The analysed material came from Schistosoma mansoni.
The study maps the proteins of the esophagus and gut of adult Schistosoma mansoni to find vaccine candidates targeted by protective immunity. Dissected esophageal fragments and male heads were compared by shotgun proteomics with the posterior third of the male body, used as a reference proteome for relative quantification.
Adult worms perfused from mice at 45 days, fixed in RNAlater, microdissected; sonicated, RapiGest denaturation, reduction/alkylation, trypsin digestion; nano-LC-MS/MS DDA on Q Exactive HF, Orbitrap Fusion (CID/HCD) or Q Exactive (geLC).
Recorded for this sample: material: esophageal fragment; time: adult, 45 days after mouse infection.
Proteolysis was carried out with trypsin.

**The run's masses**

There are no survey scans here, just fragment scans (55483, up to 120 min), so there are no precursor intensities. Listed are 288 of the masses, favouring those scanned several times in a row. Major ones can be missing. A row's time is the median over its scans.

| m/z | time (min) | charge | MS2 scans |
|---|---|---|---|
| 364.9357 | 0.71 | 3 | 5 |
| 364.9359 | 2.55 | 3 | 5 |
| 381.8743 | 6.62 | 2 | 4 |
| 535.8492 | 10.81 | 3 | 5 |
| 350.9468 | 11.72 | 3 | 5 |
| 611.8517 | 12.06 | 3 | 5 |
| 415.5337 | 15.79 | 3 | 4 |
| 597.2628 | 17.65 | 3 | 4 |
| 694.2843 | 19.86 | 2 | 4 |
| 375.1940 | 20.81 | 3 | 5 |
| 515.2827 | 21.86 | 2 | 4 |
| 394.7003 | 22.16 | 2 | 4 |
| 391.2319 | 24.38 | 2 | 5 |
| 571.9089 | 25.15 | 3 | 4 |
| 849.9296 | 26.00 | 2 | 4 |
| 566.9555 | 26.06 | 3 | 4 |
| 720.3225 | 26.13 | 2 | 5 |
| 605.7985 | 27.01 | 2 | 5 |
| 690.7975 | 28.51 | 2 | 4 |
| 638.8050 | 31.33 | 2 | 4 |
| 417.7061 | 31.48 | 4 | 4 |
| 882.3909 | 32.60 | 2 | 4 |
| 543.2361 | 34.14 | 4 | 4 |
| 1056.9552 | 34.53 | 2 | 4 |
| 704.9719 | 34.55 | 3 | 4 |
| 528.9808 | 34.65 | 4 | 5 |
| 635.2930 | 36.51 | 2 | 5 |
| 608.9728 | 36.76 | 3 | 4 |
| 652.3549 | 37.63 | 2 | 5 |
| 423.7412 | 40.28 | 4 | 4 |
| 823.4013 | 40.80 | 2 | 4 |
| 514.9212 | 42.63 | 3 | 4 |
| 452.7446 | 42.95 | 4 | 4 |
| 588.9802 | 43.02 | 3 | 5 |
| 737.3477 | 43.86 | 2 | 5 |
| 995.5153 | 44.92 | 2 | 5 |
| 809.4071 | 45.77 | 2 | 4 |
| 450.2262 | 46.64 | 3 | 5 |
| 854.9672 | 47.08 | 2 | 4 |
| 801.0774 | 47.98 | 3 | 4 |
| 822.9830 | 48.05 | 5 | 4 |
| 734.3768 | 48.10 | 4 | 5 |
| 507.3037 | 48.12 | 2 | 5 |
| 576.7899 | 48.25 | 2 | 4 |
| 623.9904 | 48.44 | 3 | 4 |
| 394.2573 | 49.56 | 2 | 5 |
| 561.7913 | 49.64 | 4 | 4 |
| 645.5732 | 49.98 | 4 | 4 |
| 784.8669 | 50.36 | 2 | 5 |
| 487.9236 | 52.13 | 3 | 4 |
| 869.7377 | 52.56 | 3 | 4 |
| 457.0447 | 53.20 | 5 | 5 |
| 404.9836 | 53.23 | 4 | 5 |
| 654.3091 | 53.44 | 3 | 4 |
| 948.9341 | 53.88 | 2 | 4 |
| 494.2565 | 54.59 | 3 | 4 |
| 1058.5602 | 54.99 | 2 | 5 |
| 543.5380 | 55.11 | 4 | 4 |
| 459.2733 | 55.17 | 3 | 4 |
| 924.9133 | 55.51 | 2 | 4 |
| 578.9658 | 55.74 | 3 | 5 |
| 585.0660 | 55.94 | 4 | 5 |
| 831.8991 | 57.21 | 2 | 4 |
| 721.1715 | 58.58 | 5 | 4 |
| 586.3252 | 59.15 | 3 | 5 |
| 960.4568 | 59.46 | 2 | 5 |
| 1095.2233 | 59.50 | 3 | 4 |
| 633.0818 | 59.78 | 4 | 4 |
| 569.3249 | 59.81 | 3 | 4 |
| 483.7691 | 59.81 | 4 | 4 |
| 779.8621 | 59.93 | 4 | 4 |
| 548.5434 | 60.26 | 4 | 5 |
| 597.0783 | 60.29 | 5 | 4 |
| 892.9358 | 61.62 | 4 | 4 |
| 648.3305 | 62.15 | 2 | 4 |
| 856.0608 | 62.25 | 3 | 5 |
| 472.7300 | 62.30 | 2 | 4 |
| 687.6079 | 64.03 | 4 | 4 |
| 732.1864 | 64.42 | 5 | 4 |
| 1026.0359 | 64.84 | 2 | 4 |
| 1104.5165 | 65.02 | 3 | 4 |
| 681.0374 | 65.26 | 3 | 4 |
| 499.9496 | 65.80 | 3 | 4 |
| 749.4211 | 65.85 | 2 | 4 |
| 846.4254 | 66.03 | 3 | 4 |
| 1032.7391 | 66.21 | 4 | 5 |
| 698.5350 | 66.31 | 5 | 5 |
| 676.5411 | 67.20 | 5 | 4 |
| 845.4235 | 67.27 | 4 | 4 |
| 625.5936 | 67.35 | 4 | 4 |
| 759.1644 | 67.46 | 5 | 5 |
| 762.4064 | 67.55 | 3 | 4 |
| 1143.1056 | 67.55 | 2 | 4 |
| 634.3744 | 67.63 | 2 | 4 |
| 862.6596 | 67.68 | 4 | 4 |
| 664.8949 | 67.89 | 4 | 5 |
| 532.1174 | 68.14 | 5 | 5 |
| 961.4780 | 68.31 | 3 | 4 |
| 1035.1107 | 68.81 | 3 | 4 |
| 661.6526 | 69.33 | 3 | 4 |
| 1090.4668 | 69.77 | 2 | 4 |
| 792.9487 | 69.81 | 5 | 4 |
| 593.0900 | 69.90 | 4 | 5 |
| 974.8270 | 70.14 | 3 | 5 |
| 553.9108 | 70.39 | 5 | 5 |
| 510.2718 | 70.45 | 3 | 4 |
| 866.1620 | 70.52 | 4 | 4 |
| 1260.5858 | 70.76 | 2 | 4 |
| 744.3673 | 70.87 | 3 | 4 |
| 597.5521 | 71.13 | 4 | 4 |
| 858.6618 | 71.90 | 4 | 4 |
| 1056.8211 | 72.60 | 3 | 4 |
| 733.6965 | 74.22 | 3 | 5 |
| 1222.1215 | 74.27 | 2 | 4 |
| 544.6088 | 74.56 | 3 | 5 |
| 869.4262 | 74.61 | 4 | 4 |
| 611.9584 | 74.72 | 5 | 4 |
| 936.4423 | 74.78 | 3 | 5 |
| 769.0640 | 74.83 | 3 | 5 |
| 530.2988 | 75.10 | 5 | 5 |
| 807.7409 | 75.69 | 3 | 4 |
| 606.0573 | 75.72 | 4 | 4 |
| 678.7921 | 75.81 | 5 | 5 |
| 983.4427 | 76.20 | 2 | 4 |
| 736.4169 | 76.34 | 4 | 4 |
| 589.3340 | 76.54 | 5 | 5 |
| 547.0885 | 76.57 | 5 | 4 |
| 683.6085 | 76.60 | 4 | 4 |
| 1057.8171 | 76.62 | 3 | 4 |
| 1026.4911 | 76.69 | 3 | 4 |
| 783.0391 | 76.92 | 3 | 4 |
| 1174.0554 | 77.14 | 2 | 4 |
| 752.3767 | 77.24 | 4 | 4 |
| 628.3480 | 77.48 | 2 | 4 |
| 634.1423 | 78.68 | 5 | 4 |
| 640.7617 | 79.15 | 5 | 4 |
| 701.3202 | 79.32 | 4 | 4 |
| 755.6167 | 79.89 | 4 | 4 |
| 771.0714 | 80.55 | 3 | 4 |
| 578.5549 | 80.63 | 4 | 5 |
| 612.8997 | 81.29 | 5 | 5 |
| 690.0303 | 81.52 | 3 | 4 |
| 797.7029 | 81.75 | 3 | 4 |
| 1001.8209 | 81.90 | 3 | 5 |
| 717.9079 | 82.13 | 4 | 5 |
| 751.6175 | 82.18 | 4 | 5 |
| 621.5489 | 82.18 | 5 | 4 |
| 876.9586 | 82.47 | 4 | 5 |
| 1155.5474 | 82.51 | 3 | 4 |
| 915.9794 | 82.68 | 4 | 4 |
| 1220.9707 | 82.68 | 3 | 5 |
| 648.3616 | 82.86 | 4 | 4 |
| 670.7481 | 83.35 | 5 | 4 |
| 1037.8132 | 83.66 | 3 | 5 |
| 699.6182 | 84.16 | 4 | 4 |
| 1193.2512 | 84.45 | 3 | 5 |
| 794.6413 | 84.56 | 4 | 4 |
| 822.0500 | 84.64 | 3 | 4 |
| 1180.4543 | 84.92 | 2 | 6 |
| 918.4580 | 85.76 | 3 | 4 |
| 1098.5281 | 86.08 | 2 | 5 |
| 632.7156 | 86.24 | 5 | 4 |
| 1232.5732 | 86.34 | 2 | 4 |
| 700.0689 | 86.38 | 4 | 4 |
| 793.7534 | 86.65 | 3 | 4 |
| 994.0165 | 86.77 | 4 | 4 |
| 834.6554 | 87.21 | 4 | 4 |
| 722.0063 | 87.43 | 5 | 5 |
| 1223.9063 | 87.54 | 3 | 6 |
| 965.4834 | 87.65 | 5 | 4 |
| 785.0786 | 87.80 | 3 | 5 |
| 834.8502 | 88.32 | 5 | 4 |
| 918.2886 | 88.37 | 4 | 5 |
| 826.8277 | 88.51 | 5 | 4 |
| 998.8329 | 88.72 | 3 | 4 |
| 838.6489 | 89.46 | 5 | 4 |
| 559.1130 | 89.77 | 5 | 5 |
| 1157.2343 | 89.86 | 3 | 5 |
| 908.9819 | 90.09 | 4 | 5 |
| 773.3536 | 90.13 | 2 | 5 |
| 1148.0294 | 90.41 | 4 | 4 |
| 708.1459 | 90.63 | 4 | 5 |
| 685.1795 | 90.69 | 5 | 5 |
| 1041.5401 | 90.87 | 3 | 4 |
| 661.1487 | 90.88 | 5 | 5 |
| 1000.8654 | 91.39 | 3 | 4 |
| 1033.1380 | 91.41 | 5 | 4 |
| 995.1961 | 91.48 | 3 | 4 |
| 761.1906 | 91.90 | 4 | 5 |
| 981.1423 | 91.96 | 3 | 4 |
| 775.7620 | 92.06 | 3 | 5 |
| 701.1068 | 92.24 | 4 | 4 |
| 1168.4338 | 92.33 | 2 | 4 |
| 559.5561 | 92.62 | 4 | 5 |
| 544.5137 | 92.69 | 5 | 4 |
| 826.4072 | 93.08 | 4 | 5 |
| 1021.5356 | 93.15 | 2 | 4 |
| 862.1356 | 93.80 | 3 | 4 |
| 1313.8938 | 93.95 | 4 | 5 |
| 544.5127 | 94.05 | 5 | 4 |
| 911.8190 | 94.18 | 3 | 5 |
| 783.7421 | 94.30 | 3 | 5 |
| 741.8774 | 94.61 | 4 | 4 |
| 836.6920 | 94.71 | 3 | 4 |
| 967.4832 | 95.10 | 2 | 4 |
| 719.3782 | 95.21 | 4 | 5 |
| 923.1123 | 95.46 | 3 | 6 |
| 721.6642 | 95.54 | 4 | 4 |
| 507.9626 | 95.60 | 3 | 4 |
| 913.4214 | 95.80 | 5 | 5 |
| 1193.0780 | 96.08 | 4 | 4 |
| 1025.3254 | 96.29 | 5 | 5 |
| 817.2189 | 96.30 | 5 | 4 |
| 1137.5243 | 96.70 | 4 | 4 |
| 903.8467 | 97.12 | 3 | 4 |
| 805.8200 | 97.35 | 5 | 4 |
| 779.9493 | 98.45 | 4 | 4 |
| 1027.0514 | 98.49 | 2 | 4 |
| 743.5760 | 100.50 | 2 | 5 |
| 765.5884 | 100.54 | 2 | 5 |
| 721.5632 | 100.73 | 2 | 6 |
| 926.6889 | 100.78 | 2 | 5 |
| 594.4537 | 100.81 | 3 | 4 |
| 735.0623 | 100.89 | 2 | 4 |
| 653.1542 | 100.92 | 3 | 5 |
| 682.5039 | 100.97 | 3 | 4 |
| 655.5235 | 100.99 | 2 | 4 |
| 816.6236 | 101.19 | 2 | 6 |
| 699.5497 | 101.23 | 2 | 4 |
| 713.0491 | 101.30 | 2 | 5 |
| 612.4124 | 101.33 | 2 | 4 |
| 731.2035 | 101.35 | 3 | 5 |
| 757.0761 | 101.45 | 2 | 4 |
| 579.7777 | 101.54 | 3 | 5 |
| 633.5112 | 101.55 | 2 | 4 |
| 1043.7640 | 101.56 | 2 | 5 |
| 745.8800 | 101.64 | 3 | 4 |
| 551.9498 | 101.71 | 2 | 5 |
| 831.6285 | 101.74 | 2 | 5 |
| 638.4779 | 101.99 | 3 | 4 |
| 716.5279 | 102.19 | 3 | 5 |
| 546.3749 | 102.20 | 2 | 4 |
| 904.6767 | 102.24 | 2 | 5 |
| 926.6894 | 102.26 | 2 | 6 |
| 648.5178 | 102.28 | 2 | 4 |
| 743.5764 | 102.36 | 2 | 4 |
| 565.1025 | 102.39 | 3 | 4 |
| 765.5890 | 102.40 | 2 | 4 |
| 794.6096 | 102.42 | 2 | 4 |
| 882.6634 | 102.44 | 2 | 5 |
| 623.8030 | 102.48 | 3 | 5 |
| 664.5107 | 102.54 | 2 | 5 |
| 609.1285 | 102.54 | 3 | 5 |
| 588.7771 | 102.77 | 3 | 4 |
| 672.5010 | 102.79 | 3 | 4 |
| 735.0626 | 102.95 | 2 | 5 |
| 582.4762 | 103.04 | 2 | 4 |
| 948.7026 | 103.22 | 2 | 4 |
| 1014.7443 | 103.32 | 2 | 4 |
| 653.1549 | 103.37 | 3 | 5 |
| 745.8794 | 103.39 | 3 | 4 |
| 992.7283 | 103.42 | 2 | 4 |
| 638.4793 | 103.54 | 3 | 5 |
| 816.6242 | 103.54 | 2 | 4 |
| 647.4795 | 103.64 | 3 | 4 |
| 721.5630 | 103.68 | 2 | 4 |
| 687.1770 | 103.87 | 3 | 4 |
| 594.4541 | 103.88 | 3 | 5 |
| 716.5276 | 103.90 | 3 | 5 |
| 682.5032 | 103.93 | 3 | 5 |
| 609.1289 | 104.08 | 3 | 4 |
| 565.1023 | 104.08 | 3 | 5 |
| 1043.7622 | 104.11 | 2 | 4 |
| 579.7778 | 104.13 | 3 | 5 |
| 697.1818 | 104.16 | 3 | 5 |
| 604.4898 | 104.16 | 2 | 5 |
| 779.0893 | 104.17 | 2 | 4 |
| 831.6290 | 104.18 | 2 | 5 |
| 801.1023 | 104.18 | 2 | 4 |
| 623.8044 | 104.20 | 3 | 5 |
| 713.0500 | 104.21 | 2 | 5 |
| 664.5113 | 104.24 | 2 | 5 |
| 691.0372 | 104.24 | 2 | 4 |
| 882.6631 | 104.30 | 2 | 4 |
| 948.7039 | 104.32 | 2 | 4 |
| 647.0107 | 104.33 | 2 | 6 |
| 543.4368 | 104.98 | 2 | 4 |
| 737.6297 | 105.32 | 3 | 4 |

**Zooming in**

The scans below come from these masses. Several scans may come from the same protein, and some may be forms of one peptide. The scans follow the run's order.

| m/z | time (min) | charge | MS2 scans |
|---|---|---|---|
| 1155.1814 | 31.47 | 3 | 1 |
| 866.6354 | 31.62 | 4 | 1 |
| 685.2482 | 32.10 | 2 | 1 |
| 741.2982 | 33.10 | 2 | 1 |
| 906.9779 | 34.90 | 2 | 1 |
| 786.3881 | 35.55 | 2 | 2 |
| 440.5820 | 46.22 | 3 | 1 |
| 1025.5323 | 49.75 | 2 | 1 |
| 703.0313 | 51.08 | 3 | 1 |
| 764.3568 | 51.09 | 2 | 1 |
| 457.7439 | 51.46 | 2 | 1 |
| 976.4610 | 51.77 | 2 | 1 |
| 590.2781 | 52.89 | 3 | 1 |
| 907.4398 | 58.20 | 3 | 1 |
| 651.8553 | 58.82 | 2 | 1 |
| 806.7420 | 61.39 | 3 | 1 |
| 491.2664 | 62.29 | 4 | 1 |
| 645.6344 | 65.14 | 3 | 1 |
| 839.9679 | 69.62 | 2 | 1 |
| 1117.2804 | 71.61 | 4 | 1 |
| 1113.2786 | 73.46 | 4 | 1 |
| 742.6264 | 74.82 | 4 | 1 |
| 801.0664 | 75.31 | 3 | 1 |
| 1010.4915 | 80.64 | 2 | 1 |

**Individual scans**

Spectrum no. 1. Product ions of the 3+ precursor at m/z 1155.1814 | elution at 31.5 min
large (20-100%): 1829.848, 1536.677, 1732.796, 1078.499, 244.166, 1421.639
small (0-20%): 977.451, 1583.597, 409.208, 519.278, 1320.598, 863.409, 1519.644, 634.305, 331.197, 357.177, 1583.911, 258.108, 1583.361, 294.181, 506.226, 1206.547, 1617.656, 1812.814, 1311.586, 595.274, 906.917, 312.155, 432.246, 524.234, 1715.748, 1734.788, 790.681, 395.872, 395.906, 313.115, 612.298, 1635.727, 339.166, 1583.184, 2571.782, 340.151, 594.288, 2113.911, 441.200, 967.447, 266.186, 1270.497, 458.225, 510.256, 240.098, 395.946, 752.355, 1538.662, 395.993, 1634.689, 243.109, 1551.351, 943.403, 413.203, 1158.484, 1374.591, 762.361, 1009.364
Peptide matches:
- QEVTTASNEDTESQNPPVDTNQTNTQDSTSPK, 99%
Protein: Heat shock protein 70 (Hsp70)-4, putative (C4QFX9)
Ions assigned: [(240.098, "b(2)-H2O"), (243.109, "int QN"), (244.166, "y(2)"), (258.108, "b(2)"), (294.181, "int PPV"), (312.155, "int PVD"), (331.197, "y(3)"), (339.166, "b(3)-H2O"), (340.151, "b(3)-NH3"), (357.177, "b(3)"), (409.208, "int PPVD"), (413.203, "int PVDT"), (432.246, "y(4)"), (441.200, "b(4)-NH3"), (458.225, "b(4)"), (510.256, "int PPVDT"), (519.278, "y(5)"), (595.274, "y(11)-NH3^2"), (612.298, "b(6)-H2O"), (634.305, "y(6)"), (762.361, "y(7)"), (863.409, "y(8)"), (906.917, "y(17)-NH3^2"), (943.403, "b(9)-NH3"), (977.451, "y(9)"), (1078.499, "y(10)"), (1158.484, "b(11)-H2O"), (1206.547, "y(11)"), (1320.598, "y(12)"), (1421.639, "y(13)"), (1519.644, "y(14)-NH3"), (1536.677, "y(14)"), (1617.656, "b(15)-NH3"), (1634.689, "b(15)"), (1635.727, "y(15)"), (1732.796, "y(16)"), (1812.814, "y(17)-NH3"), (1829.848, "y(17)")]

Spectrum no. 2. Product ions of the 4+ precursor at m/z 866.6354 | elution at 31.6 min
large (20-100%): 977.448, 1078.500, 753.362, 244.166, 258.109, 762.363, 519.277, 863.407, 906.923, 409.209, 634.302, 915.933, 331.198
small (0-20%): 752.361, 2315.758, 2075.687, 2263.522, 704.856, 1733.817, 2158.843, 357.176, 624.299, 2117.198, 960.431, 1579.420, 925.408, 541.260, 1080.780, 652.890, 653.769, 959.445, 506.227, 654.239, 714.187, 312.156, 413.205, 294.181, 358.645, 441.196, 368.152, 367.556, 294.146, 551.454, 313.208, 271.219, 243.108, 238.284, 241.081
The same neutral mass as scan 1, in a different charge state and at about the same time. Recurring here: scan 1's y(2), y(3), y(5), y(6), y(7), y(8), y(9) and y(10).
Peptide matches:
- QEVTTASNEDTESQNPPVDTNQTNTQDSTSPK, 90%
Protein: Heat shock protein 70 (Hsp70)-4, putative (C4QFX9)
Ions assigned: [(241.081, "b(2)-NH3"), (243.108, "int QN"), (244.166, "y(2)"), (258.109, "b(2)"), (294.181, "int PPV"), (312.156, "int PVD"), (331.198, "y(3)"), (357.176, "b(3)"), (409.209, "int PPVD"), (413.205, "int PVDT"), (441.196, "b(4)-NH3"), (519.277, "y(5)"), (541.260, "b(5)-H2O"), (624.299, "int PPVDTN"), (634.302, "y(6)"), (762.363, "y(7)"), (863.407, "y(8)"), (906.923, "y(17)-NH3^2"), (959.445, "y(9)-H2O"), (960.431, "b(9)"), (977.448, "y(9)"), (1078.500, "y(10)")]

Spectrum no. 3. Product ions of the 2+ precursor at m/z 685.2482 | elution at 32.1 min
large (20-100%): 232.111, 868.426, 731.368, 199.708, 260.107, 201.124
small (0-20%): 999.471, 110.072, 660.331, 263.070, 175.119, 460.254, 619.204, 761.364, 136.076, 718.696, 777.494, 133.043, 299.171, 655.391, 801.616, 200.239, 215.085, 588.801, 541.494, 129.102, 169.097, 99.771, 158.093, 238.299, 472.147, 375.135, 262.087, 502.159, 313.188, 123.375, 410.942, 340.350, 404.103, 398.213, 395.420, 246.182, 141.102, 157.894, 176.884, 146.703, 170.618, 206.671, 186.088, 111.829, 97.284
Peptide matches:
- C[+57.0215]VDDEQNM[+15.9949]DLD, 35%
Protein: Heat shock protein 70 (Hsp70)-4, putative (C4QFX9), if the peptide is right
Ions assigned: [(133.043, "a(1)"), (232.111, "a(2)"), (260.107, "b(2)"), (375.135, "b(3)"), (472.147, "b(4)-H2O"), (619.204, "b(5)")]
Likely also present: LANAMHAAELGDR, charge 2, m/z 684.84; its peaks: y(1) 175.119, b(3) 299.171, y(4) 460.254, y(6) 660.331, y(7) 731.368, y(8) 868.426, y(9) 999.471

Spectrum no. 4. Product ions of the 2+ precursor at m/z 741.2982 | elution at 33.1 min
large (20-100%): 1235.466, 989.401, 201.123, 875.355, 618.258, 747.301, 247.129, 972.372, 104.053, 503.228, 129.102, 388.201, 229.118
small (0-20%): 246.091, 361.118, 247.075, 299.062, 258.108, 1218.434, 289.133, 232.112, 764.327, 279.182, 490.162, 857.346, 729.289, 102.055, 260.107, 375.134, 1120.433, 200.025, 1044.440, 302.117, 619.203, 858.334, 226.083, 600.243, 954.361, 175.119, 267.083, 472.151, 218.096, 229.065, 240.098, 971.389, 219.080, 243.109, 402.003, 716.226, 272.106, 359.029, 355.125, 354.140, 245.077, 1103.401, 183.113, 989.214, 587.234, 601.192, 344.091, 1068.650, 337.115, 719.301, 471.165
Peptide matches:
- KC[+57.0215]VDDEQNMDLD, 99%
Protein: Heat shock protein 70 (Hsp70)-4, putative (C4QFX9)
Ions assigned: [(102.055, "imm(E)"), (104.053, "imm(M)"), (218.096, "int NM-CO"), (219.080, "int MD-CO"), (229.118, "y(2)-H2O"), (232.112, "int C[+57.0215]V-CO"), (240.098, "int EQ-H2O"), (243.109, "int QN"), (245.077, "int DE"), (246.091, "int NM"), (247.075, "int MD"), (247.129, "y(2)"), (258.108, "int EQ"), (260.107, "int C[+57.0215]V"), (272.106, "b(2)-NH3"), (289.133, "b(2)"), (361.118, "int NMD"), (375.134, "int C[+57.0215]VD"), (388.201, "b(3)"), (490.162, "int C[+57.0215]VDD"), (503.228, "b(4)"), (600.243, "b(5)-H2O"), (618.258, "b(5)"), (719.301, "a(6)"), (729.289, "b(6)-H2O"), (747.301, "b(6)"), (857.346, "b(7)-H2O"), (858.334, "b(7)-NH3"), (875.355, "b(7)"), (971.389, "b(8)-H2O"), (972.372, "b(8)-NH3"), (989.401, "b(8)"), (1120.433, "b(9)"), (1218.434, "b(10)-NH3"), (1235.466, "b(10)")]

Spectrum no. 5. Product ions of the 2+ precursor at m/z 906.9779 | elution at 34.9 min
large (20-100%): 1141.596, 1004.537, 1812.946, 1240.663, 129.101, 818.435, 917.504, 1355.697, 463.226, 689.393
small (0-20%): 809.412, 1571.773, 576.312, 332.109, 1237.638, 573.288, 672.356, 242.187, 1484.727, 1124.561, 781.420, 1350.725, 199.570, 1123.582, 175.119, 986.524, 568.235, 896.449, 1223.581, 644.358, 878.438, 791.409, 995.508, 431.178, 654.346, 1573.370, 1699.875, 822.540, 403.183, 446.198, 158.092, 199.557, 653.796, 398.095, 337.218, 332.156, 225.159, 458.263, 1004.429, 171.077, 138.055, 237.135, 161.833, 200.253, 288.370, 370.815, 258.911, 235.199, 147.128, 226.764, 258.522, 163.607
Peptide matches:
- LKSEDVHSVELIGGSSR, 99%
Protein: Heat shock protein 70 (Hsp70)-4, putative (C4QFX9)
Ions assigned: [(158.092, "y(1)-NH3"), (175.119, "y(1)"), (225.159, "b(2)-NH3"), (237.135, "int VH"), (242.187, "b(2)"), (332.109, "int SED"), (332.156, "y(3)-NH3"), (431.178, "int SEDV"), (446.198, "y(5)-NH3"), (458.263, "b(4)"), (463.226, "y(5)"), (573.288, "b(5)"), (576.312, "y(6)"), (644.358, "a(6)"), (654.346, "b(6)-H2O"), (672.356, "b(6)"), (689.393, "y(7)"), (781.420, "a(7)"), (791.409, "b(7)-H2O"), (809.412, "b(7)"), (818.435, "y(8)"), (878.438, "b(8)-H2O"), (896.449, "b(8)"), (917.504, "y(9)"), (986.524, "y(10)-H2O"), (995.508, "b(9)"), (1004.537, "y(10)"), (1123.582, "y(11)-H2O"), (1124.561, "b(10)"), (1141.596, "y(11)"), (1237.638, "b(11)"), (1240.663, "y(12)"), (1350.725, "b(12)"), (1355.697, "y(13)"), (1484.727, "y(14)"), (1571.773, "y(15)"), (1699.875, "y(16)"), (1812.946, "precursor")]

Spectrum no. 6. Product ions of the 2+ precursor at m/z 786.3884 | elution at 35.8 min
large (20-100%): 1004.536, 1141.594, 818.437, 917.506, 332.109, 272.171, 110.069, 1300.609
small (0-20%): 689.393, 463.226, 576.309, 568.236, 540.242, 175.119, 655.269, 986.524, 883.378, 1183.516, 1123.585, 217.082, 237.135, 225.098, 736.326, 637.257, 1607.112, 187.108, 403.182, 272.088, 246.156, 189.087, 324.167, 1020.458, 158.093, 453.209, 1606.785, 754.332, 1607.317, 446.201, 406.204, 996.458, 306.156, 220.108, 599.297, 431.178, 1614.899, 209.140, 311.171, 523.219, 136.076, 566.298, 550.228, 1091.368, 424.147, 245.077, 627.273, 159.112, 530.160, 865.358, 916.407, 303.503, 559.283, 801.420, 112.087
Relative to scan 5, this peptide measures about 241.18 Da lighter. Recurring here: scan 5's y(1), y(5), y(6), y(7), y(8), y(9), y(10) and y(11). Shifted by that mass: that scan's b(4) to 217.082 (b(2) here), b(5) to 332.109 (b(3) here), b(6) to 431.178 (b(4) here), b(7) to 568.236 (b(5) here), b(8) to 655.269 (b(6) here).
Peptide matches:
- SEDVHSVELIGGSSR, 99%
Protein: Heat shock protein 70 (Hsp70)-4, putative (C4QFX9)
Ions assigned: [(110.069, "imm(H)"), (112.087, "imm(R-NH3)"), (158.093, "y(1)-NH3"), (159.112, "int SV-CO"), (175.119, "y(1)"), (187.108, "int SV"), (189.087, "a(2)"), (209.140, "int VH-CO"), (217.082, "b(2)"), (225.098, "int HS"), (237.135, "int VH"), (245.077, "int ED"), (306.156, "int VHS-H2O"), (324.167, "int VHS"), (332.109, "b(3)"), (403.182, "a(4)"), (406.204, "y(4)"), (431.178, "b(4)"), (446.201, "y(5)-NH3"), (453.209, "int HSVE"), (463.226, "y(5)"), (540.242, "a(5)"), (550.228, "b(5)-H2O"), (559.283, "y(6)-NH3"), (568.236, "b(5)"), (576.309, "y(6)"), (627.273, "a(6)"), (637.257, "b(6)-H2O"), (655.269, "b(6)"), (689.393, "y(7)"), (736.326, "b(7)-H2O"), (754.332, "b(7)"), (818.437, "y(8)"), (883.378, "b(8)"), (917.506, "y(9)"), (986.524, "y(10)-H2O"), (996.458, "b(9)"), (1004.536, "y(10)"), (1123.585, "y(11)-H2O"), (1141.594, "y(11)")]

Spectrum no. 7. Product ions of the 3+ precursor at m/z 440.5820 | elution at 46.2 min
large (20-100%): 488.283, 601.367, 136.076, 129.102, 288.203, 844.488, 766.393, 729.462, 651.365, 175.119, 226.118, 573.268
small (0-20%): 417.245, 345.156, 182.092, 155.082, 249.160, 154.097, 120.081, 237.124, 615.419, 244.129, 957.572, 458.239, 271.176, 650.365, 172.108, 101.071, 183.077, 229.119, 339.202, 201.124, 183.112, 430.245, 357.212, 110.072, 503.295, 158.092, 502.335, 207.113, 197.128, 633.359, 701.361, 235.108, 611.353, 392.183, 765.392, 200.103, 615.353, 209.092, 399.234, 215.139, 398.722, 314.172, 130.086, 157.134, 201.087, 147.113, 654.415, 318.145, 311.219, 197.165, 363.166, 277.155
Peptide matches:
- QAYIDKLAELR, 99%
Protein: Heat shock protein 70 (Hsp70)-4, putative (C4QFX9)
Ions assigned: [(101.071, "a(1)"), (136.076, "imm(Y)"), (158.092, "y(1)-NH3"), (172.108, "a(2)"), (175.119, "y(1)"), (182.092, "b(2)-H2O"), (183.077, "b(2)-NH3"), (200.103, "b(2)"), (201.087, "int AE"), (201.124, "int ID-CO"), (207.113, "int AY-CO"), (229.119, "int ID"), (235.108, "int AY"), (244.129, "int DK"), (249.160, "int YI-CO"), (271.176, "y(2)-NH3"), (277.155, "int YI"), (288.203, "y(2)"), (314.172, "int LAE"), (345.156, "b(3)-H2O"), (357.212, "int IDK"), (363.166, "b(3)"), (392.183, "int YID"), (399.234, "y(3)-H2O"), (417.245, "y(3)"), (458.239, "b(4)-H2O"), (488.283, "y(4)"), (573.268, "b(5)-H2O"), (601.367, "y(5)"), (701.361, "b(6)-H2O"), (729.462, "y(6)"), (844.488, "y(7)"), (957.572, "y(8)")]

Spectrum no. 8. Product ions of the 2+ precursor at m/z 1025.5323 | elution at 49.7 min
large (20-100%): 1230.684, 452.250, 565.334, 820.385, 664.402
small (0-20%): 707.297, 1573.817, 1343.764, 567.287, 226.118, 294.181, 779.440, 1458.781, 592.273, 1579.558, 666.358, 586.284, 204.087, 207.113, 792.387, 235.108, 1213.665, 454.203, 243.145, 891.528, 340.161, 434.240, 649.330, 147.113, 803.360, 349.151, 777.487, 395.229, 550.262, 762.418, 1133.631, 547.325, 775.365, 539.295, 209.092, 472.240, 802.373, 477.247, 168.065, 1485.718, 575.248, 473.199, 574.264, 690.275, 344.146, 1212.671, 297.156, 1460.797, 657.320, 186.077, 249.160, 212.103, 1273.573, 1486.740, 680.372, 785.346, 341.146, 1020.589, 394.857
Peptide matches:
- YANKDDLPNQNIVIGTFK, 99%
Protein: Heat shock protein 70 (Hsp70)-4, putative (C4QFX9)
Ions assigned: [(147.113, "y(1)"), (207.113, "a(2)"), (212.103, "int PN"), (235.108, "b(2)"), (243.145, "int NK"), (294.181, "y(2)"), (340.161, "int PNQ"), (344.146, "int DDL"), (349.151, "b(3)"), (395.229, "y(3)"), (434.240, "y(4)-H2O"), (452.250, "y(4)"), (454.203, "int PNQN"), (472.240, "int KDDL"), (473.199, "int NKDD"), (477.247, "b(4)"), (547.325, "y(5)-H2O"), (565.334, "y(5)"), (567.287, "int PNQNI"), (574.264, "b(5)-H2O"), (575.248, "b(5)-NH3"), (592.273, "b(5)"), (664.402, "y(6)"), (666.358, "int PNQNIV"), (690.275, "b(6)-NH3"), (707.297, "b(6)"), (777.487, "y(7)"), (792.387, "a(7)"), (802.373, "b(7)-H2O"), (803.360, "b(7)-NH3"), (820.385, "b(7)"), (891.528, "y(8)"), (1133.631, "y(10)"), (1212.671, "y(11)-H2O"), (1213.665, "y(11)-NH3"), (1230.684, "y(11)"), (1273.573, "b(11)"), (1343.764, "y(12)"), (1573.817, "y(14)")]

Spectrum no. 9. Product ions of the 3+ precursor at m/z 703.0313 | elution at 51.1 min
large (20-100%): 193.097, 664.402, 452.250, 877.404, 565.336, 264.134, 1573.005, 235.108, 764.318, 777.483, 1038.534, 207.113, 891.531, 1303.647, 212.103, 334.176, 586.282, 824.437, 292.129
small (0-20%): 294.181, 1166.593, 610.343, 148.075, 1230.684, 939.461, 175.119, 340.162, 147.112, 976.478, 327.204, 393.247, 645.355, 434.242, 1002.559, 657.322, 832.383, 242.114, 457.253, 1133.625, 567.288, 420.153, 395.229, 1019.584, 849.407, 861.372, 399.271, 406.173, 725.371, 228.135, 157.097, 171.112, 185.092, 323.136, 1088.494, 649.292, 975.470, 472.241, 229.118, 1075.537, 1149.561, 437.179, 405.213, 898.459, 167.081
Against scan 8, this peptide measures about 57.02 Da heavier. The peaks in common include that scan's y(3), y(4), y(5), y(6), y(7), y(8), y(10) and y(11). Shifted by that mass: that scan's b(2) to 292.129, b(3) to 406.173, b(5) to 649.292, b(6) to 764.318, b(7) to 877.404.
Peptide matches:
- [+57.0215]-YANKDDLPNQNIVIGTFK, 70%
Protein: Heat shock protein 70 (Hsp70)-4, putative (C4QFX9), if the peptide is right
Ions assigned: [(147.112, "y(1)"), (171.112, "int IG"), (193.097, "a(1)"), (212.103, "int PN"), (228.135, "int NI"), (229.118, "int DL"), (264.134, "a(2)"), (292.129, "b(2)"), (294.181, "y(2)"), (327.204, "int NIV"), (340.162, "int PNQ"), (395.229, "y(3)"), (406.173, "b(3)"), (434.242, "y(4)-H2O"), (452.250, "y(4)"), (472.241, "int KDDL"), (565.336, "y(5)"), (567.288, "int PNQNI"), (649.292, "b(5)"), (664.402, "y(6)"), (764.318, "b(6)"), (777.483, "y(7)"), (849.407, "a(7)"), (877.404, "b(7)"), (891.531, "y(8)"), (898.459, "b(16)-H2O^2"), (1002.559, "y(9)-NH3"), (1019.584, "y(9)"), (1088.494, "b(9)"), (1133.625, "y(10)"), (1230.684, "y(11)")]

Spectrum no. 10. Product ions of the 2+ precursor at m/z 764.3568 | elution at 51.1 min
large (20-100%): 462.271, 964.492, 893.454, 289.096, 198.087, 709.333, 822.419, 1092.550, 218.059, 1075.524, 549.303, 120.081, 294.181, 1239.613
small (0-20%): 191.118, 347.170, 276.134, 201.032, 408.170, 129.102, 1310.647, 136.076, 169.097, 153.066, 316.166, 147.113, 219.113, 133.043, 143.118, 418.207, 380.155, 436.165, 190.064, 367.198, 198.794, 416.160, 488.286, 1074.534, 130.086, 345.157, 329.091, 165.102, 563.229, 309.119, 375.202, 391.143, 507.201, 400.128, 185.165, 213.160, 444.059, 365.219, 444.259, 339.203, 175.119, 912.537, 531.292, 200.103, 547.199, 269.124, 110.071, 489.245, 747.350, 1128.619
Peptide matches:
- GC[+57.0215]AFQAAIC[+57.0215]SPAFK, 99%
Protein: Heat shock protein 70 (Hsp70)-4, putative (C4QFX9)
Ions assigned: [(120.081, "imm(F)"), (129.102, "y(1)-H2O"), (130.086, "y(1)-NH3"), (133.043, "imm(C(cam))"), (147.113, "y(1)"), (169.097, "int PA"), (190.064, "a(2)"), (191.118, "int AF-CO"), (200.103, "int QA"), (218.059, "b(2)"), (219.113, "int AF"), (276.134, "int FQ"), (289.096, "b(3)"), (294.181, "y(2)"), (316.166, "int PAF"), (345.157, "int AIC[+57.0215]"), (347.170, "int AFQ"), (365.219, "y(3)"), (408.170, "a(4)"), (416.160, "int C[+57.0215]SPA"), (418.207, "int AFQA"), (436.165, "b(4)"), (444.259, "y(4)-H2O"), (462.271, "y(4)"), (507.201, "int C[+57.0215]AFQ"), (531.292, "y(5)-H2O"), (547.199, "b(5)-NH3"), (549.303, "y(5)"), (709.333, "y(6)"), (822.419, "y(7)"), (893.454, "y(8)"), (964.492, "y(9)"), (1074.534, "y(10)-H2O"), (1075.524, "y(10)-NH3"), (1092.550, "y(10)"), (1239.613, "y(11)"), (1310.647, "y(12)")]

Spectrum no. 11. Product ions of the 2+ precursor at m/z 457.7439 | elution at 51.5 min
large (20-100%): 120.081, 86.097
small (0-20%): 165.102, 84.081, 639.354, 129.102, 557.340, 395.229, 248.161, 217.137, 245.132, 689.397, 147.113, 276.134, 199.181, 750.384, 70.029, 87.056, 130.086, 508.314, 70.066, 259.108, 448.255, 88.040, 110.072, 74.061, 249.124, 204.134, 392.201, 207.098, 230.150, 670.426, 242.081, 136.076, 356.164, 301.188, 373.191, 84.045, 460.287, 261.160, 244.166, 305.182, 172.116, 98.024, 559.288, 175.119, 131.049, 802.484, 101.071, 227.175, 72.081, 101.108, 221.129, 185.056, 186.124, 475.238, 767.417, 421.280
Peptide matches:
- FQMLFTK, 99%
Protein: Heat shock protein 70 (Hsp70)-4, putative (C4QFX9)
Ions assigned: [(74.061, "imm(T)"), (84.045, "imm(Q-NH3)"), (84.081, "imm(K-NH3)"), (86.097, "imm(L/I)"), (101.071, "imm(Q)"), (101.108, "imm(K)"), (120.081, "imm(F)"), (129.102, "y(1)-H2O"), (130.086, "y(1)-NH3"), (147.113, "y(1)"), (217.137, "int ML-CO"), (221.129, "int FT-CO"), (230.150, "y(2)-H2O"), (245.132, "int ML"), (248.161, "y(2)"), (249.124, "int FT"), (259.108, "b(2)-NH3"), (261.160, "int LF"), (276.134, "b(2)"), (373.191, "int QML"), (392.201, "int MLF"), (395.229, "y(3)"), (508.314, "y(4)"), (639.354, "y(5)"), (750.384, "y(6)-NH3"), (767.417, "y(6)")]

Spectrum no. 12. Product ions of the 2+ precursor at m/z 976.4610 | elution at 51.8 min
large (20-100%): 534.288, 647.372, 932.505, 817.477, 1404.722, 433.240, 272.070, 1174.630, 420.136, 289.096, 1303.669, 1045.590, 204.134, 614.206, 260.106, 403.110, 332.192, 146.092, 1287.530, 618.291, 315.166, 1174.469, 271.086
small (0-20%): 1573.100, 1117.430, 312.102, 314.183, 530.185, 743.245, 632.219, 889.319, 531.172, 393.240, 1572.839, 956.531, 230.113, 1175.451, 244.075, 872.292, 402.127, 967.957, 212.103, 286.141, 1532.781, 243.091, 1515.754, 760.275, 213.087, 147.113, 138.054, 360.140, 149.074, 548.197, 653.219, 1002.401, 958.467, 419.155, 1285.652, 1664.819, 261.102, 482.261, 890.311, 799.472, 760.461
Peptide matches:
- QC[+57.0215]MQTEEIDGILTTQGK, 99%
Protein: Heat shock protein 70 (Hsp70)-4, putative (C4QFX9)
Ions assigned: [(147.113, "y(1)"), (204.134, "y(2)"), (212.103, "int QT-H2O"), (230.113, "int QT"), (260.106, "int MQ"), (261.102, "a(2)"), (271.086, "b(2)-H2O"), (272.070, "b(2)-NH3"), (286.141, "int IDG"), (289.096, "b(2)"), (314.183, "y(3)-H2O"), (315.166, "y(3)-NH3"), (332.192, "y(3)"), (360.140, "int TEE"), (402.127, "b(3)-H2O"), (403.110, "b(3)-NH3"), (420.136, "b(3)"), (433.240, "y(4)"), (530.185, "b(4)-H2O"), (531.172, "b(4)-NH3"), (534.288, "y(5)"), (548.197, "b(4)"), (632.219, "b(5)-NH3"), (647.372, "y(6)"), (760.275, "b(6)-H2O"), (760.461, "y(7)"), (799.472, "y(8)-H2O"), (817.477, "y(8)"), (889.319, "b(7)-H2O"), (932.505, "y(9)"), (1002.401, "b(8)-H2O"), (1045.590, "y(10)"), (1117.430, "b(9)-H2O"), (1174.630, "y(11)"), (1285.652, "y(12)-H2O"), (1287.530, "b(11)-H2O"), (1303.669, "y(12)"), (1404.722, "y(13)"), (1515.754, "y(14)-NH3"), (1532.781, "y(14)")]

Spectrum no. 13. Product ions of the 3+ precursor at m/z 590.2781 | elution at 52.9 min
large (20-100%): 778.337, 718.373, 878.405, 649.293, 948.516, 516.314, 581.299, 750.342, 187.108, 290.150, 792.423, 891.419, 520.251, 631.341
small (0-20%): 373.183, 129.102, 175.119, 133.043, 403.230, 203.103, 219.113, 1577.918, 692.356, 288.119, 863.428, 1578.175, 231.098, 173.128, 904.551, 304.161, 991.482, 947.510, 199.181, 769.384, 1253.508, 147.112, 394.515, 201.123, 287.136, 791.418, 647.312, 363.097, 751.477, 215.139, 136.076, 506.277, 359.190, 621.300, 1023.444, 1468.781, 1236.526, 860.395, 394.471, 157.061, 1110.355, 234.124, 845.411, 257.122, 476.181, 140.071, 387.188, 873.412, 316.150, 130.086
Peptide matches:
- RTDFEELC[+57.0215]SDLVER, 99%
Protein: Heat shock protein 70 (Hsp70)-4, putative (C4QFX9)
Ions assigned: [(133.043, "imm(C(cam))"), (175.119, "y(1)"), (287.136, "y(2)-NH3"), (304.161, "y(2)"), (316.150, "int SDL"), (363.097, "int C[+57.0215]SD"), (373.183, "b(3)"), (403.230, "y(3)"), (476.181, "int LC[+57.0215]SD"), (516.314, "y(4)"), (520.251, "b(4)"), (621.300, "a(5)"), (631.341, "y(5)"), (649.293, "b(5)"), (718.373, "y(6)"), (750.342, "a(6)"), (778.337, "b(6)"), (860.395, "y(7)-H2O"), (863.428, "a(7)"), (873.412, "b(7)-H2O"), (878.405, "y(7)"), (891.419, "b(7)"), (991.482, "y(8)"), (1253.508, "b(10)")]
Likely also present: TEGVVWVMTR, charge 2, m/z 589.31; its peaks: b(2) 231.098, b(3) 288.119, b(4) 387.188, y(4) 506.277, y(5) 692.356, y(6) 791.418, y(8) 947.510

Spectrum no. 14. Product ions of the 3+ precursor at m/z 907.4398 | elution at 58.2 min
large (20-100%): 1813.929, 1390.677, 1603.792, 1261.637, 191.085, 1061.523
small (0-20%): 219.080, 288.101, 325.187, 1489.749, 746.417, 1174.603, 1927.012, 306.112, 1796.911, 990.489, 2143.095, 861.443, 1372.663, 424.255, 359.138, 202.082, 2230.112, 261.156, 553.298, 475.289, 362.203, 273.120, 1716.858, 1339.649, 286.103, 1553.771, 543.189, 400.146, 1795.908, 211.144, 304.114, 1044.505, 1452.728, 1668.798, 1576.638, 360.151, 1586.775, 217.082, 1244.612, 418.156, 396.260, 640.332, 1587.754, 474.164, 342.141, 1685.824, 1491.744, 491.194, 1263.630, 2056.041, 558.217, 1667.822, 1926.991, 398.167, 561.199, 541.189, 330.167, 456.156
Peptide matches:
- SMSANSSELPINVESLAEDRDLTNK, 99%
Protein: Heat shock protein 70 (Hsp70)-4, putative (C4QFX9)
Ions assigned: [(191.085, "a(2)"), (202.082, "int NS"), (211.144, "int LP"), (217.082, "int SE"), (219.080, "b(2)"), (261.156, "y(2)"), (273.120, "int SAN"), (286.103, "int SSE-H2O"), (288.101, "b(3)-H2O"), (304.114, "int SSE"), (306.112, "b(3)"), (325.187, "int PIN"), (330.167, "int SEL"), (359.138, "b(4)-H2O"), (360.151, "int SANS"), (362.203, "y(3)"), (418.156, "int NSSE"), (424.255, "int PINV"), (474.164, "b(5)-NH3"), (475.289, "y(4)"), (491.194, "b(5)"), (553.298, "int PINVE"), (561.199, "b(6)-NH3"), (640.332, "int PINVES"), (746.417, "y(6)"), (861.443, "y(7)"), (990.489, "y(8)"), (1044.505, "y(9)-NH3"), (1061.523, "y(9)"), (1174.603, "y(10)"), (1244.612, "y(11)-NH3"), (1261.637, "y(11)"), (1372.663, "y(12)-H2O"), (1390.677, "y(12)"), (1489.749, "y(13)"), (1586.775, "y(14)-NH3"), (1603.792, "y(14)"), (1795.908, "y(16)-H2O"), (1796.911, "y(16)-NH3"), (1813.929, "y(16)"), (1927.012, "y(17)"), (2056.041, "y(18)"), (2143.095, "y(19)"), (2230.112, "y(20)")]

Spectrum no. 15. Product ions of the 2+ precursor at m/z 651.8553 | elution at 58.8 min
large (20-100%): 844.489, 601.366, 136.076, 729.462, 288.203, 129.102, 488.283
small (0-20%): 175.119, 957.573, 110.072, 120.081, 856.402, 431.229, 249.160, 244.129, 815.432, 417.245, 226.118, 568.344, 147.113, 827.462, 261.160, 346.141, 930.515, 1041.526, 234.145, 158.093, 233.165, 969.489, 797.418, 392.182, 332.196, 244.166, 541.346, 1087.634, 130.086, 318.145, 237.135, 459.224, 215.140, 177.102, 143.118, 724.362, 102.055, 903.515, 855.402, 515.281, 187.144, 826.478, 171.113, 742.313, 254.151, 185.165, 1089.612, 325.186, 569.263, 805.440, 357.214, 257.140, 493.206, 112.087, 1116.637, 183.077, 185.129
Relative to scan 7, this peptide measures about 17.03 Da lighter. Shared peaks include that scan's y(1), y(2), y(3), y(4), y(5), y(6), y(7) and y(8). Shifted by that mass: scan 7's b(2) to 183.077, b(3) to 346.141.
Peptide matches:
- [-17.0265]-QAYIDKLAELR, 99%
Protein: Heat shock protein 70 (Hsp70)-4, putative (C4QFX9)
Ions assigned: [(102.055, "imm(E)"), (112.087, "imm(R-NH3)"), (136.076, "imm(Y)"), (158.093, "y(1)-NH3"), (175.119, "y(1)"), (183.077, "b(2)"), (185.129, "int LA"), (244.129, "int DK"), (288.203, "y(2)"), (318.145, "a(3)"), (346.141, "b(3)"), (357.214, "int IDK"), (392.182, "int YID"), (417.245, "y(3)"), (431.229, "a(4)"), (459.224, "b(4)"), (488.283, "y(4)"), (601.366, "y(5)"), (729.462, "y(6)"), (797.418, "b(7)-H2O"), (815.432, "b(7)"), (826.478, "y(7)-H2O"), (827.462, "y(7)-NH3"), (844.489, "y(7)"), (957.573, "y(8)")]

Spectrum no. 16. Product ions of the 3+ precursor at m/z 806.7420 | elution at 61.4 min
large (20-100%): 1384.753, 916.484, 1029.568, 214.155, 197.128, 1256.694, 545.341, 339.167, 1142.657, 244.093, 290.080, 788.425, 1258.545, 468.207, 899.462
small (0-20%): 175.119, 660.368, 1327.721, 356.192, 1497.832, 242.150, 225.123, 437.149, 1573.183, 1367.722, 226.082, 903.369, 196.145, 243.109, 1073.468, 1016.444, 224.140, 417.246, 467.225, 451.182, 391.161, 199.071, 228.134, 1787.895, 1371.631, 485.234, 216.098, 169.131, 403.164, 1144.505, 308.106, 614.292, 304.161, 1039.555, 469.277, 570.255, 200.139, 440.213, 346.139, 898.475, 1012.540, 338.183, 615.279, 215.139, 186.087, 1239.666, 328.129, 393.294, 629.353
Peptide matches:
- QLNEFC[+57.0215]EIGANLIQQDKLER, 99%
Protein: Heat shock protein 70 (Hsp70)-4, putative (C4QFX9)
Ions assigned: [(175.119, "y(1)"), (186.087, "int AN"), (200.139, "int LN-CO"), (214.155, "a(2)"), (216.098, "int NE-CO"), (224.140, "b(2)-H2O"), (225.123, "b(2)-NH3"), (226.082, "int NE-H2O"), (228.134, "int LN"), (242.150, "b(2)"), (243.109, "int GAN"), (244.093, "int NE"), (290.080, "int C[+57.0215]E"), (304.161, "y(2)"), (308.106, "int FC[+57.0215]"), (338.183, "b(3)-H2O"), (339.167, "b(3)-NH3"), (356.192, "b(3)"), (391.161, "int NEF"), (403.164, "int C[+57.0215]EI"), (417.246, "y(3)"), (437.149, "int EFC[+57.0215]"), (467.225, "b(4)-H2O"), (468.207, "b(4)-NH3"), (469.277, "int NLIQ"), (485.234, "b(4)"), (545.341, "y(4)"), (614.292, "b(5)-H2O"), (615.279, "b(5)-NH3"), (660.368, "y(5)"), (788.425, "y(6)"), (898.475, "y(7)-H2O"), (899.462, "y(7)-NH3"), (903.369, "b(7)-H2O"), (916.484, "y(7)"), (1012.540, "y(8)-NH3"), (1016.444, "b(8)-H2O"), (1029.568, "y(8)"), (1073.468, "b(9)-H2O"), (1142.657, "y(9)"), (1144.505, "b(10)-H2O"), (1239.666, "y(10)-NH3"), (1256.694, "y(10)"), (1258.545, "b(11)-H2O"), (1327.721, "y(11)"), (1367.722, "y(12)-NH3"), (1371.631, "b(12)-H2O"), (1384.753, "y(12)"), (1497.832, "y(13)")]

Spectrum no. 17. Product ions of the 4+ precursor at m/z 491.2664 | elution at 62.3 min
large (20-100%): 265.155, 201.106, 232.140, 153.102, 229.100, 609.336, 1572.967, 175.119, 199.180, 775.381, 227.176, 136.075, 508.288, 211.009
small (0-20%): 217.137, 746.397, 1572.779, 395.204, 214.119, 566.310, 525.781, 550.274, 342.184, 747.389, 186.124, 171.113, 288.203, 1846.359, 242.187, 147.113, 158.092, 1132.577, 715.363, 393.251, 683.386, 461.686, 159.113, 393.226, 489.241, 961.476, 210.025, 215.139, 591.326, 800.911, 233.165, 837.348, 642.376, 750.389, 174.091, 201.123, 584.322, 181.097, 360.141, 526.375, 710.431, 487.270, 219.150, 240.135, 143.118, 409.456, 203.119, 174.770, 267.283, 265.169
Peptide matches:
- MPMIKNVVASVFRQEGR, 90%
Protein: Heat shock protein 70 (Hsp70)-4, putative (C4QFX9)
Ions assigned: [(158.092, "y(1)-NH3"), (175.119, "y(1)"), (181.097, "y(3)^2"), (201.106, "a(2)"), (229.100, "b(2)"), (232.140, "y(2)"), (342.184, "int PMI"), (360.141, "b(3)"), (487.270, "int MIKN"), (489.241, "y(4)"), (584.322, "int PMIKN"), (683.386, "int PMIKNV"), (715.363, "b(6)"), (775.381, "y(6)-NH3"), (961.476, "y(8)-NH3")]

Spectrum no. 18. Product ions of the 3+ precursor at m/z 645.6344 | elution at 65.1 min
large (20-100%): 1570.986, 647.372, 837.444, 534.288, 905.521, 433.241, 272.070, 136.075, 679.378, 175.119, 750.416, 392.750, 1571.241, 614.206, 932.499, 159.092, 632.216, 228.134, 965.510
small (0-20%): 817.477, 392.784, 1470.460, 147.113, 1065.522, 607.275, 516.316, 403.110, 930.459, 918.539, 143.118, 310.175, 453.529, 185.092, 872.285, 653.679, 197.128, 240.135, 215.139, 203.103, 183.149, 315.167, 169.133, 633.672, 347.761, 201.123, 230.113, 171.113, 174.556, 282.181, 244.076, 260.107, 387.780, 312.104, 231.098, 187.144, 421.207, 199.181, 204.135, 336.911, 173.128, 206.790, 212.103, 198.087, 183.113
Compared with scan 12, the neutral mass is about 17.03 Da lighter. Shared peaks include scan 12's y(1), y(2), y(4), y(5), y(6), y(8) and y(9). Moved by the same mass: that scan's b(2) to 272.070, b(3) to 403.110.
Peptide matches:
- [-17.0265]-QC[+57.0215]MQTEEIDGILTTQGK, 99%
Protein: Heat shock protein 70 (Hsp70)-4, putative (C4QFX9)
Ions assigned: [(147.113, "y(1)"), (204.135, "y(2)"), (244.076, "a(2)"), (272.070, "b(2)"), (315.167, "y(3)-NH3"), (403.110, "b(3)"), (433.241, "y(4)"), (534.288, "y(5)"), (614.206, "b(5)-H2O"), (632.216, "b(5)"), (647.372, "y(6)"), (817.477, "y(8)"), (872.285, "b(7)-H2O"), (932.499, "y(9)")]
Likely also present: QVVQSAYDIIR, charge 2, m/z 646.35; its peaks: y(1) 175.119, b(2) 228.134, y(4) 516.316, y(5) 679.378, y(6) 750.416, y(7) 837.444, y(8) 965.510

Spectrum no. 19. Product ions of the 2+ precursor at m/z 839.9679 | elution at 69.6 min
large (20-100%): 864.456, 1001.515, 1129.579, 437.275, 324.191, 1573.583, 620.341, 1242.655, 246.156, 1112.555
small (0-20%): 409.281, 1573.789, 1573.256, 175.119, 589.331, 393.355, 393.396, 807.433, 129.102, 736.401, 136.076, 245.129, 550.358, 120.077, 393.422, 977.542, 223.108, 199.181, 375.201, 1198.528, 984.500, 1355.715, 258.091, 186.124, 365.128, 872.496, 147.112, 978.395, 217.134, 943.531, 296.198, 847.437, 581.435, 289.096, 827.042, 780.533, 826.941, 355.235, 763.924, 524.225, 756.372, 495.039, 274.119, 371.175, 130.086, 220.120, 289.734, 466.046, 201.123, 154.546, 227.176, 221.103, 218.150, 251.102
Peptide matches:
- [-17.0265]-QIVLLQHGAFTLEAR, 99%
Protein: Heat shock protein 70 (Hsp70)-4, putative (C4QFX9)
Ions assigned: [(175.119, "y(1)"), (199.181, "int LL-CO"), (227.176, "int LL"), (246.156, "y(2)"), (296.198, "a(3)"), (324.191, "b(3)"), (355.235, "int LLQ"), (375.201, "y(3)"), (409.281, "a(4)"), (437.275, "b(4)"), (550.358, "b(5)"), (589.331, "y(5)"), (736.401, "y(6)"), (807.433, "y(7)"), (847.437, "y(8)-NH3"), (864.456, "y(8)"), (872.496, "b(8)"), (943.531, "b(9)"), (1001.515, "y(9)"), (1112.555, "y(10)-NH3"), (1129.579, "y(10)"), (1242.655, "y(11)")]

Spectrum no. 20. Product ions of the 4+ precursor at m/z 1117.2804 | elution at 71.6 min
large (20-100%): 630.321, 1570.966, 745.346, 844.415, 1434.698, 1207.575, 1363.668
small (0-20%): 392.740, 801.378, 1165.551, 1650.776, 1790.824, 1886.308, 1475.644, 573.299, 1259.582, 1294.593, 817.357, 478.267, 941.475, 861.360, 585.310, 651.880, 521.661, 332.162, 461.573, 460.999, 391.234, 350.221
Peptide matches:
- M[+15.9949]NTHGIFNISQAQLVEEYEKEVEVSVSEDNSVVDGPQNSK, 60%
Protein: Heat shock protein 70 (Hsp70)-4, putative (C4QFX9), if the peptide is right
Ions assigned: [(573.299, "y(5)"), (630.321, "y(6)"), (745.346, "y(7)"), (817.357, "b(7)"), (844.415, "y(8)"), (1259.582, "b(11)")]

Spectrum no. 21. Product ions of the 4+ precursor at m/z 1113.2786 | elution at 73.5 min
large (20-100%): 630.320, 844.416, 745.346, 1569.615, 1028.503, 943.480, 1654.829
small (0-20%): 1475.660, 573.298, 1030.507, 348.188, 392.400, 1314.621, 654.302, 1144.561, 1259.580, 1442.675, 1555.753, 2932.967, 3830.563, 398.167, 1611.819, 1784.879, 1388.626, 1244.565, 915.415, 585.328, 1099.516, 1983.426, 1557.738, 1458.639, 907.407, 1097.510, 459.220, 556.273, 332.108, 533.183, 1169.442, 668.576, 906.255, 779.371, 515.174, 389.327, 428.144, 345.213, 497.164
Peptide matches:
- MNTHGIFNISQAQLVEEYEKEVEVSVSEDNSVVDGPQNSK, 90%
Protein: Heat shock protein 70 (Hsp70)-4, putative (C4QFX9)
Ions assigned: [(332.108, "int SED"), (348.188, "y(3)"), (398.167, "int DGPQ"), (459.220, "y(4)-NH3"), (556.273, "y(5)-NH3"), (573.298, "y(5)"), (630.320, "y(6)"), (654.302, "b(6)"), (745.346, "y(7)"), (844.416, "y(8)"), (915.415, "b(8)"), (943.480, "y(9)"), (1028.503, "b(9)"), (1030.507, "y(10)"), (1097.510, "b(10)-H2O"), (1144.561, "y(11)"), (1259.580, "y(12)"), (1314.621, "b(12)"), (1388.626, "y(13)"), (1442.675, "b(13)"), (1458.639, "y(14)-NH3"), (1475.660, "y(14)"), (1555.753, "b(14)"), (1654.829, "b(15)")]

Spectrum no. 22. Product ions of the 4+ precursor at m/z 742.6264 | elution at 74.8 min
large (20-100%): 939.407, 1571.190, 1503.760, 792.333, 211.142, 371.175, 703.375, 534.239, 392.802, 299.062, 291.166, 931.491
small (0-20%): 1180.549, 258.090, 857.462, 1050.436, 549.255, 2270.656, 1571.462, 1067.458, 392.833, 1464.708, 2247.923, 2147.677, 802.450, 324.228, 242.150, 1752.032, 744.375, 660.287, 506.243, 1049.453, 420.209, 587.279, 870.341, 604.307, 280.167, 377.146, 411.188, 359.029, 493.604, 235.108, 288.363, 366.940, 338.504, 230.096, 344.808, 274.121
Peptide matches:
- VKDFNVVEPC[+57.0215]LYPIIIQFDQEEGSK, 99%
Protein: Heat shock protein 70 (Hsp70)-4, putative (C4QFX9)
Ions assigned: [(211.142, "b(2)-NH3"), (230.096, "int PC[+57.0215]-CO"), (242.150, "int IQ"), (258.090, "int PC[+57.0215]"), (274.121, "int C[+57.0215]L"), (291.166, "y(3)"), (324.228, "int PII"), (371.175, "int PC[+57.0215]L"), (377.146, "int DFN"), (420.209, "y(4)"), (534.239, "y(9)^2"), (549.255, "y(5)"), (587.279, "b(5)-NH3"), (604.307, "b(5)"), (660.287, "y(6)-NH3"), (703.375, "b(6)"), (744.375, "int PC[+57.0215]LYPI"), (792.333, "y(7)"), (802.450, "b(7)"), (931.491, "b(8)"), (939.407, "y(8)"), (1049.453, "y(9)-H2O"), (1050.436, "y(9)-NH3"), (1067.458, "y(9)"), (1180.549, "y(10)"), (1464.708, "b(12)"), (1503.760, "y(13)")]

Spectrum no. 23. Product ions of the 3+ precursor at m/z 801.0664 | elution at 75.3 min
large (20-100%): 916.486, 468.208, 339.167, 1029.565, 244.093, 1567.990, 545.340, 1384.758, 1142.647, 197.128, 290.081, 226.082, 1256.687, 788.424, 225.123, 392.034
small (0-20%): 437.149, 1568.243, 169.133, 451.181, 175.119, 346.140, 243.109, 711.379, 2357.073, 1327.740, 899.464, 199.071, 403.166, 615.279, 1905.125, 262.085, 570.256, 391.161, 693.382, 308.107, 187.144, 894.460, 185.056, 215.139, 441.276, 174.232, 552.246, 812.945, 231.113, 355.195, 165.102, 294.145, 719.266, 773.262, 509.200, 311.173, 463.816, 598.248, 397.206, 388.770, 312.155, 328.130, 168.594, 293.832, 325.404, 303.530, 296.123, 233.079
Compared with scan 16, this peptide measures about 17.03 Da lighter. Shared peaks include scan 16's y(4), y(6), y(7), y(8), y(9), y(10), y(11) and y(12). Moved by the same mass: that scan's b(2) to 225.123, b(3) to 339.167, b(4) to 468.208.
Peptide matches:
- [-17.0265]-QLNEFC[+57.0215]EIGANLIQQDKLER, 99%
Protein: Heat shock protein 70 (Hsp70)-4, putative (C4QFX9)
Ions assigned: [(175.119, "y(1)"), (197.128, "a(2)"), (225.123, "b(2)"), (226.082, "int NE-H2O"), (243.109, "int GAN"), (244.093, "int NE"), (262.085, "int C[+57.0215]E-CO"), (290.081, "int C[+57.0215]E"), (308.107, "int FC[+57.0215]"), (311.173, "a(3)"), (339.167, "b(3)"), (391.161, "int NEF"), (403.166, "int C[+57.0215]EI"), (437.149, "int EFC[+57.0215]"), (451.181, "b(4)-NH3"), (468.208, "b(4)"), (545.340, "y(4)"), (598.248, "b(5)-NH3"), (615.279, "b(5)"), (788.424, "y(6)"), (899.464, "y(7)-NH3"), (916.486, "y(7)"), (1029.565, "y(8)"), (1142.647, "y(9)"), (1256.687, "y(10)"), (1327.740, "y(11)"), (1384.758, "y(12)")]

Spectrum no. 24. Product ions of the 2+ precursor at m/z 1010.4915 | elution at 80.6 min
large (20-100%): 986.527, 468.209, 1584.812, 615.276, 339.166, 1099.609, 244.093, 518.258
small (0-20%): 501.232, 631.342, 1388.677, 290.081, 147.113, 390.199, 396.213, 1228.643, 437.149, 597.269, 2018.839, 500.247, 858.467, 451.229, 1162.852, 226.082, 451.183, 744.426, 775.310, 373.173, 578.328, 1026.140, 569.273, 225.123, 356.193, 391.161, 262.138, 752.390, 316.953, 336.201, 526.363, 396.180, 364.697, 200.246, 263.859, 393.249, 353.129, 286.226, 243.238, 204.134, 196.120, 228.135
Compared with scan 16, this peptide measures about 398.24 Da lighter. Shared peaks include that scan's b(3). Shifted by that mass: scan 16's y(5) to 262.138 (y(2) here), y(6) to 390.199 (y(3) here), y(7) to 518.258 (y(4) here), y(8) to 631.342 (y(5) here), y(9) to 744.426 (y(6) here).
Peptide matches:
- QLNEFC[+57.0215]EIGANLIQQDK, 99%
Protein: Heat shock protein 70 (Hsp70)-4, putative (C4QFX9)
Ions assigned: [(147.113, "y(1)"), (225.123, "b(2)-NH3"), (226.082, "int NE-H2O"), (228.135, "int LN"), (244.093, "int NE"), (262.138, "y(2)"), (290.081, "int C[+57.0215]E"), (339.166, "b(3)-NH3"), (356.193, "b(3)"), (373.173, "y(3)-NH3"), (390.199, "y(3)"), (391.161, "int NEF"), (437.149, "int EFC[+57.0215]"), (468.209, "b(4)-NH3"), (500.247, "y(4)-H2O"), (501.232, "y(4)-NH3"), (518.258, "y(4)"), (615.276, "b(5)-NH3"), (631.342, "y(5)"), (744.426, "y(6)"), (775.310, "b(6)-NH3"), (858.467, "y(7)"), (986.527, "y(9)"), (1099.609, "y(10)"), (1228.643, "y(11)"), (1388.677, "y(12)")]

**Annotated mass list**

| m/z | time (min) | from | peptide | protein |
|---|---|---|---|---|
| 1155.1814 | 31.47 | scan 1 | QEVTTASNEDTESQNPPVDTNQTNTQDSTSPK | Heat shock protein 70 (Hsp70)-4, putative (C4QFX9) |
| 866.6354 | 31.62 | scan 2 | QEVTTASNEDTESQNPPVDTNQTNTQDSTSPK | Heat shock protein 70 (Hsp70)-4, putative (C4QFX9) |
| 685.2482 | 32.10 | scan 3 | C[+57.0215]VDDEQNM[+15.9949]DLD (only a guess) | Heat shock protein 70 (Hsp70)-4, putative (C4QFX9), if the peptide is right |
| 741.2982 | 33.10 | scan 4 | KC[+57.0215]VDDEQNMDLD | Heat shock protein 70 (Hsp70)-4, putative (C4QFX9) |
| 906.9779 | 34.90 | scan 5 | LKSEDVHSVELIGGSSR | Heat shock protein 70 (Hsp70)-4, putative (C4QFX9) |
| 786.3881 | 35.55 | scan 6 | SEDVHSVELIGGSSR | Heat shock protein 70 (Hsp70)-4, putative (C4QFX9) |
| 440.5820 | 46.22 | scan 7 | QAYIDKLAELR | Heat shock protein 70 (Hsp70)-4, putative (C4QFX9) |
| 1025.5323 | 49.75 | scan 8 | YANKDDLPNQNIVIGTFK | Heat shock protein 70 (Hsp70)-4, putative (C4QFX9) |
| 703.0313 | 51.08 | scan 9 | [+57.0215]-YANKDDLPNQNIVIGTFK (uncertain) | Heat shock protein 70 (Hsp70)-4, putative (C4QFX9), if the peptide is right |
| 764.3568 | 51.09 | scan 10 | GC[+57.0215]AFQAAIC[+57.0215]SPAFK | Heat shock protein 70 (Hsp70)-4, putative (C4QFX9) |
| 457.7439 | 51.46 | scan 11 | FQMLFTK | Heat shock protein 70 (Hsp70)-4, putative (C4QFX9) |
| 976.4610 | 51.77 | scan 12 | QC[+57.0215]MQTEEIDGILTTQGK | Heat shock protein 70 (Hsp70)-4, putative (C4QFX9) |
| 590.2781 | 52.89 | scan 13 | RTDFEELC[+57.0215]SDLVER | Heat shock protein 70 (Hsp70)-4, putative (C4QFX9) |
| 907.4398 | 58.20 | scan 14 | SMSANSSELPINVESLAEDRDLTNK | Heat shock protein 70 (Hsp70)-4, putative (C4QFX9) |
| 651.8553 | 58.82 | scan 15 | [-17.0265]-QAYIDKLAELR | Heat shock protein 70 (Hsp70)-4, putative (C4QFX9) |
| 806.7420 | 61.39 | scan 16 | QLNEFC[+57.0215]EIGANLIQQDKLER | Heat shock protein 70 (Hsp70)-4, putative (C4QFX9) |
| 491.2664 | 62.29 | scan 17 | MPMIKNVVASVFRQEGR | Heat shock protein 70 (Hsp70)-4, putative (C4QFX9) |
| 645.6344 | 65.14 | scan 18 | [-17.0265]-QC[+57.0215]MQTEEIDGILTTQGK | Heat shock protein 70 (Hsp70)-4, putative (C4QFX9) |
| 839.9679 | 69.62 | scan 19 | [-17.0265]-QIVLLQHGAFTLEAR | Heat shock protein 70 (Hsp70)-4, putative (C4QFX9) |
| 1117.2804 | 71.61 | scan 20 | M[+15.9949]NTHGIFNISQAQLVEEYEKEVEVSVSEDNSVVDGPQNSK (uncertain) | Heat shock protein 70 (Hsp70)-4, putative (C4QFX9), if the peptide is right |
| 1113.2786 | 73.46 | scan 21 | MNTHGIFNISQAQLVEEYEKEVEVSVSEDNSVVDGPQNSK | Heat shock protein 70 (Hsp70)-4, putative (C4QFX9) |
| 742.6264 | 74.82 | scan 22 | VKDFNVVEPC[+57.0215]LYPIIIQFDQEEGSK | Heat shock protein 70 (Hsp70)-4, putative (C4QFX9) |
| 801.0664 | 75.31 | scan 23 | [-17.0265]-QLNEFC[+57.0215]EIGANLIQQDKLER | Heat shock protein 70 (Hsp70)-4, putative (C4QFX9) |
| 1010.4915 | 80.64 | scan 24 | QLNEFC[+57.0215]EIGANLIQQDK | Heat shock protein 70 (Hsp70)-4, putative (C4QFX9) |

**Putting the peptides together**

- Scans 1, 2, 4, 5, 6, 7, 8, 10, 11, 12, 13, 14, 15, 16, 17, 18, 19, 21, 22, 23 and 24: 17 peptides of Heat shock protein 70 (Hsp70)-4, putative (C4QFX9). These scans cover residues 278-302, 305-325, 332-365, 377-432, 450-482, 502-573, 602-621, 678-688 and 836-847 of its 847 residues. Scans 3, 9 and 20 may belong here too.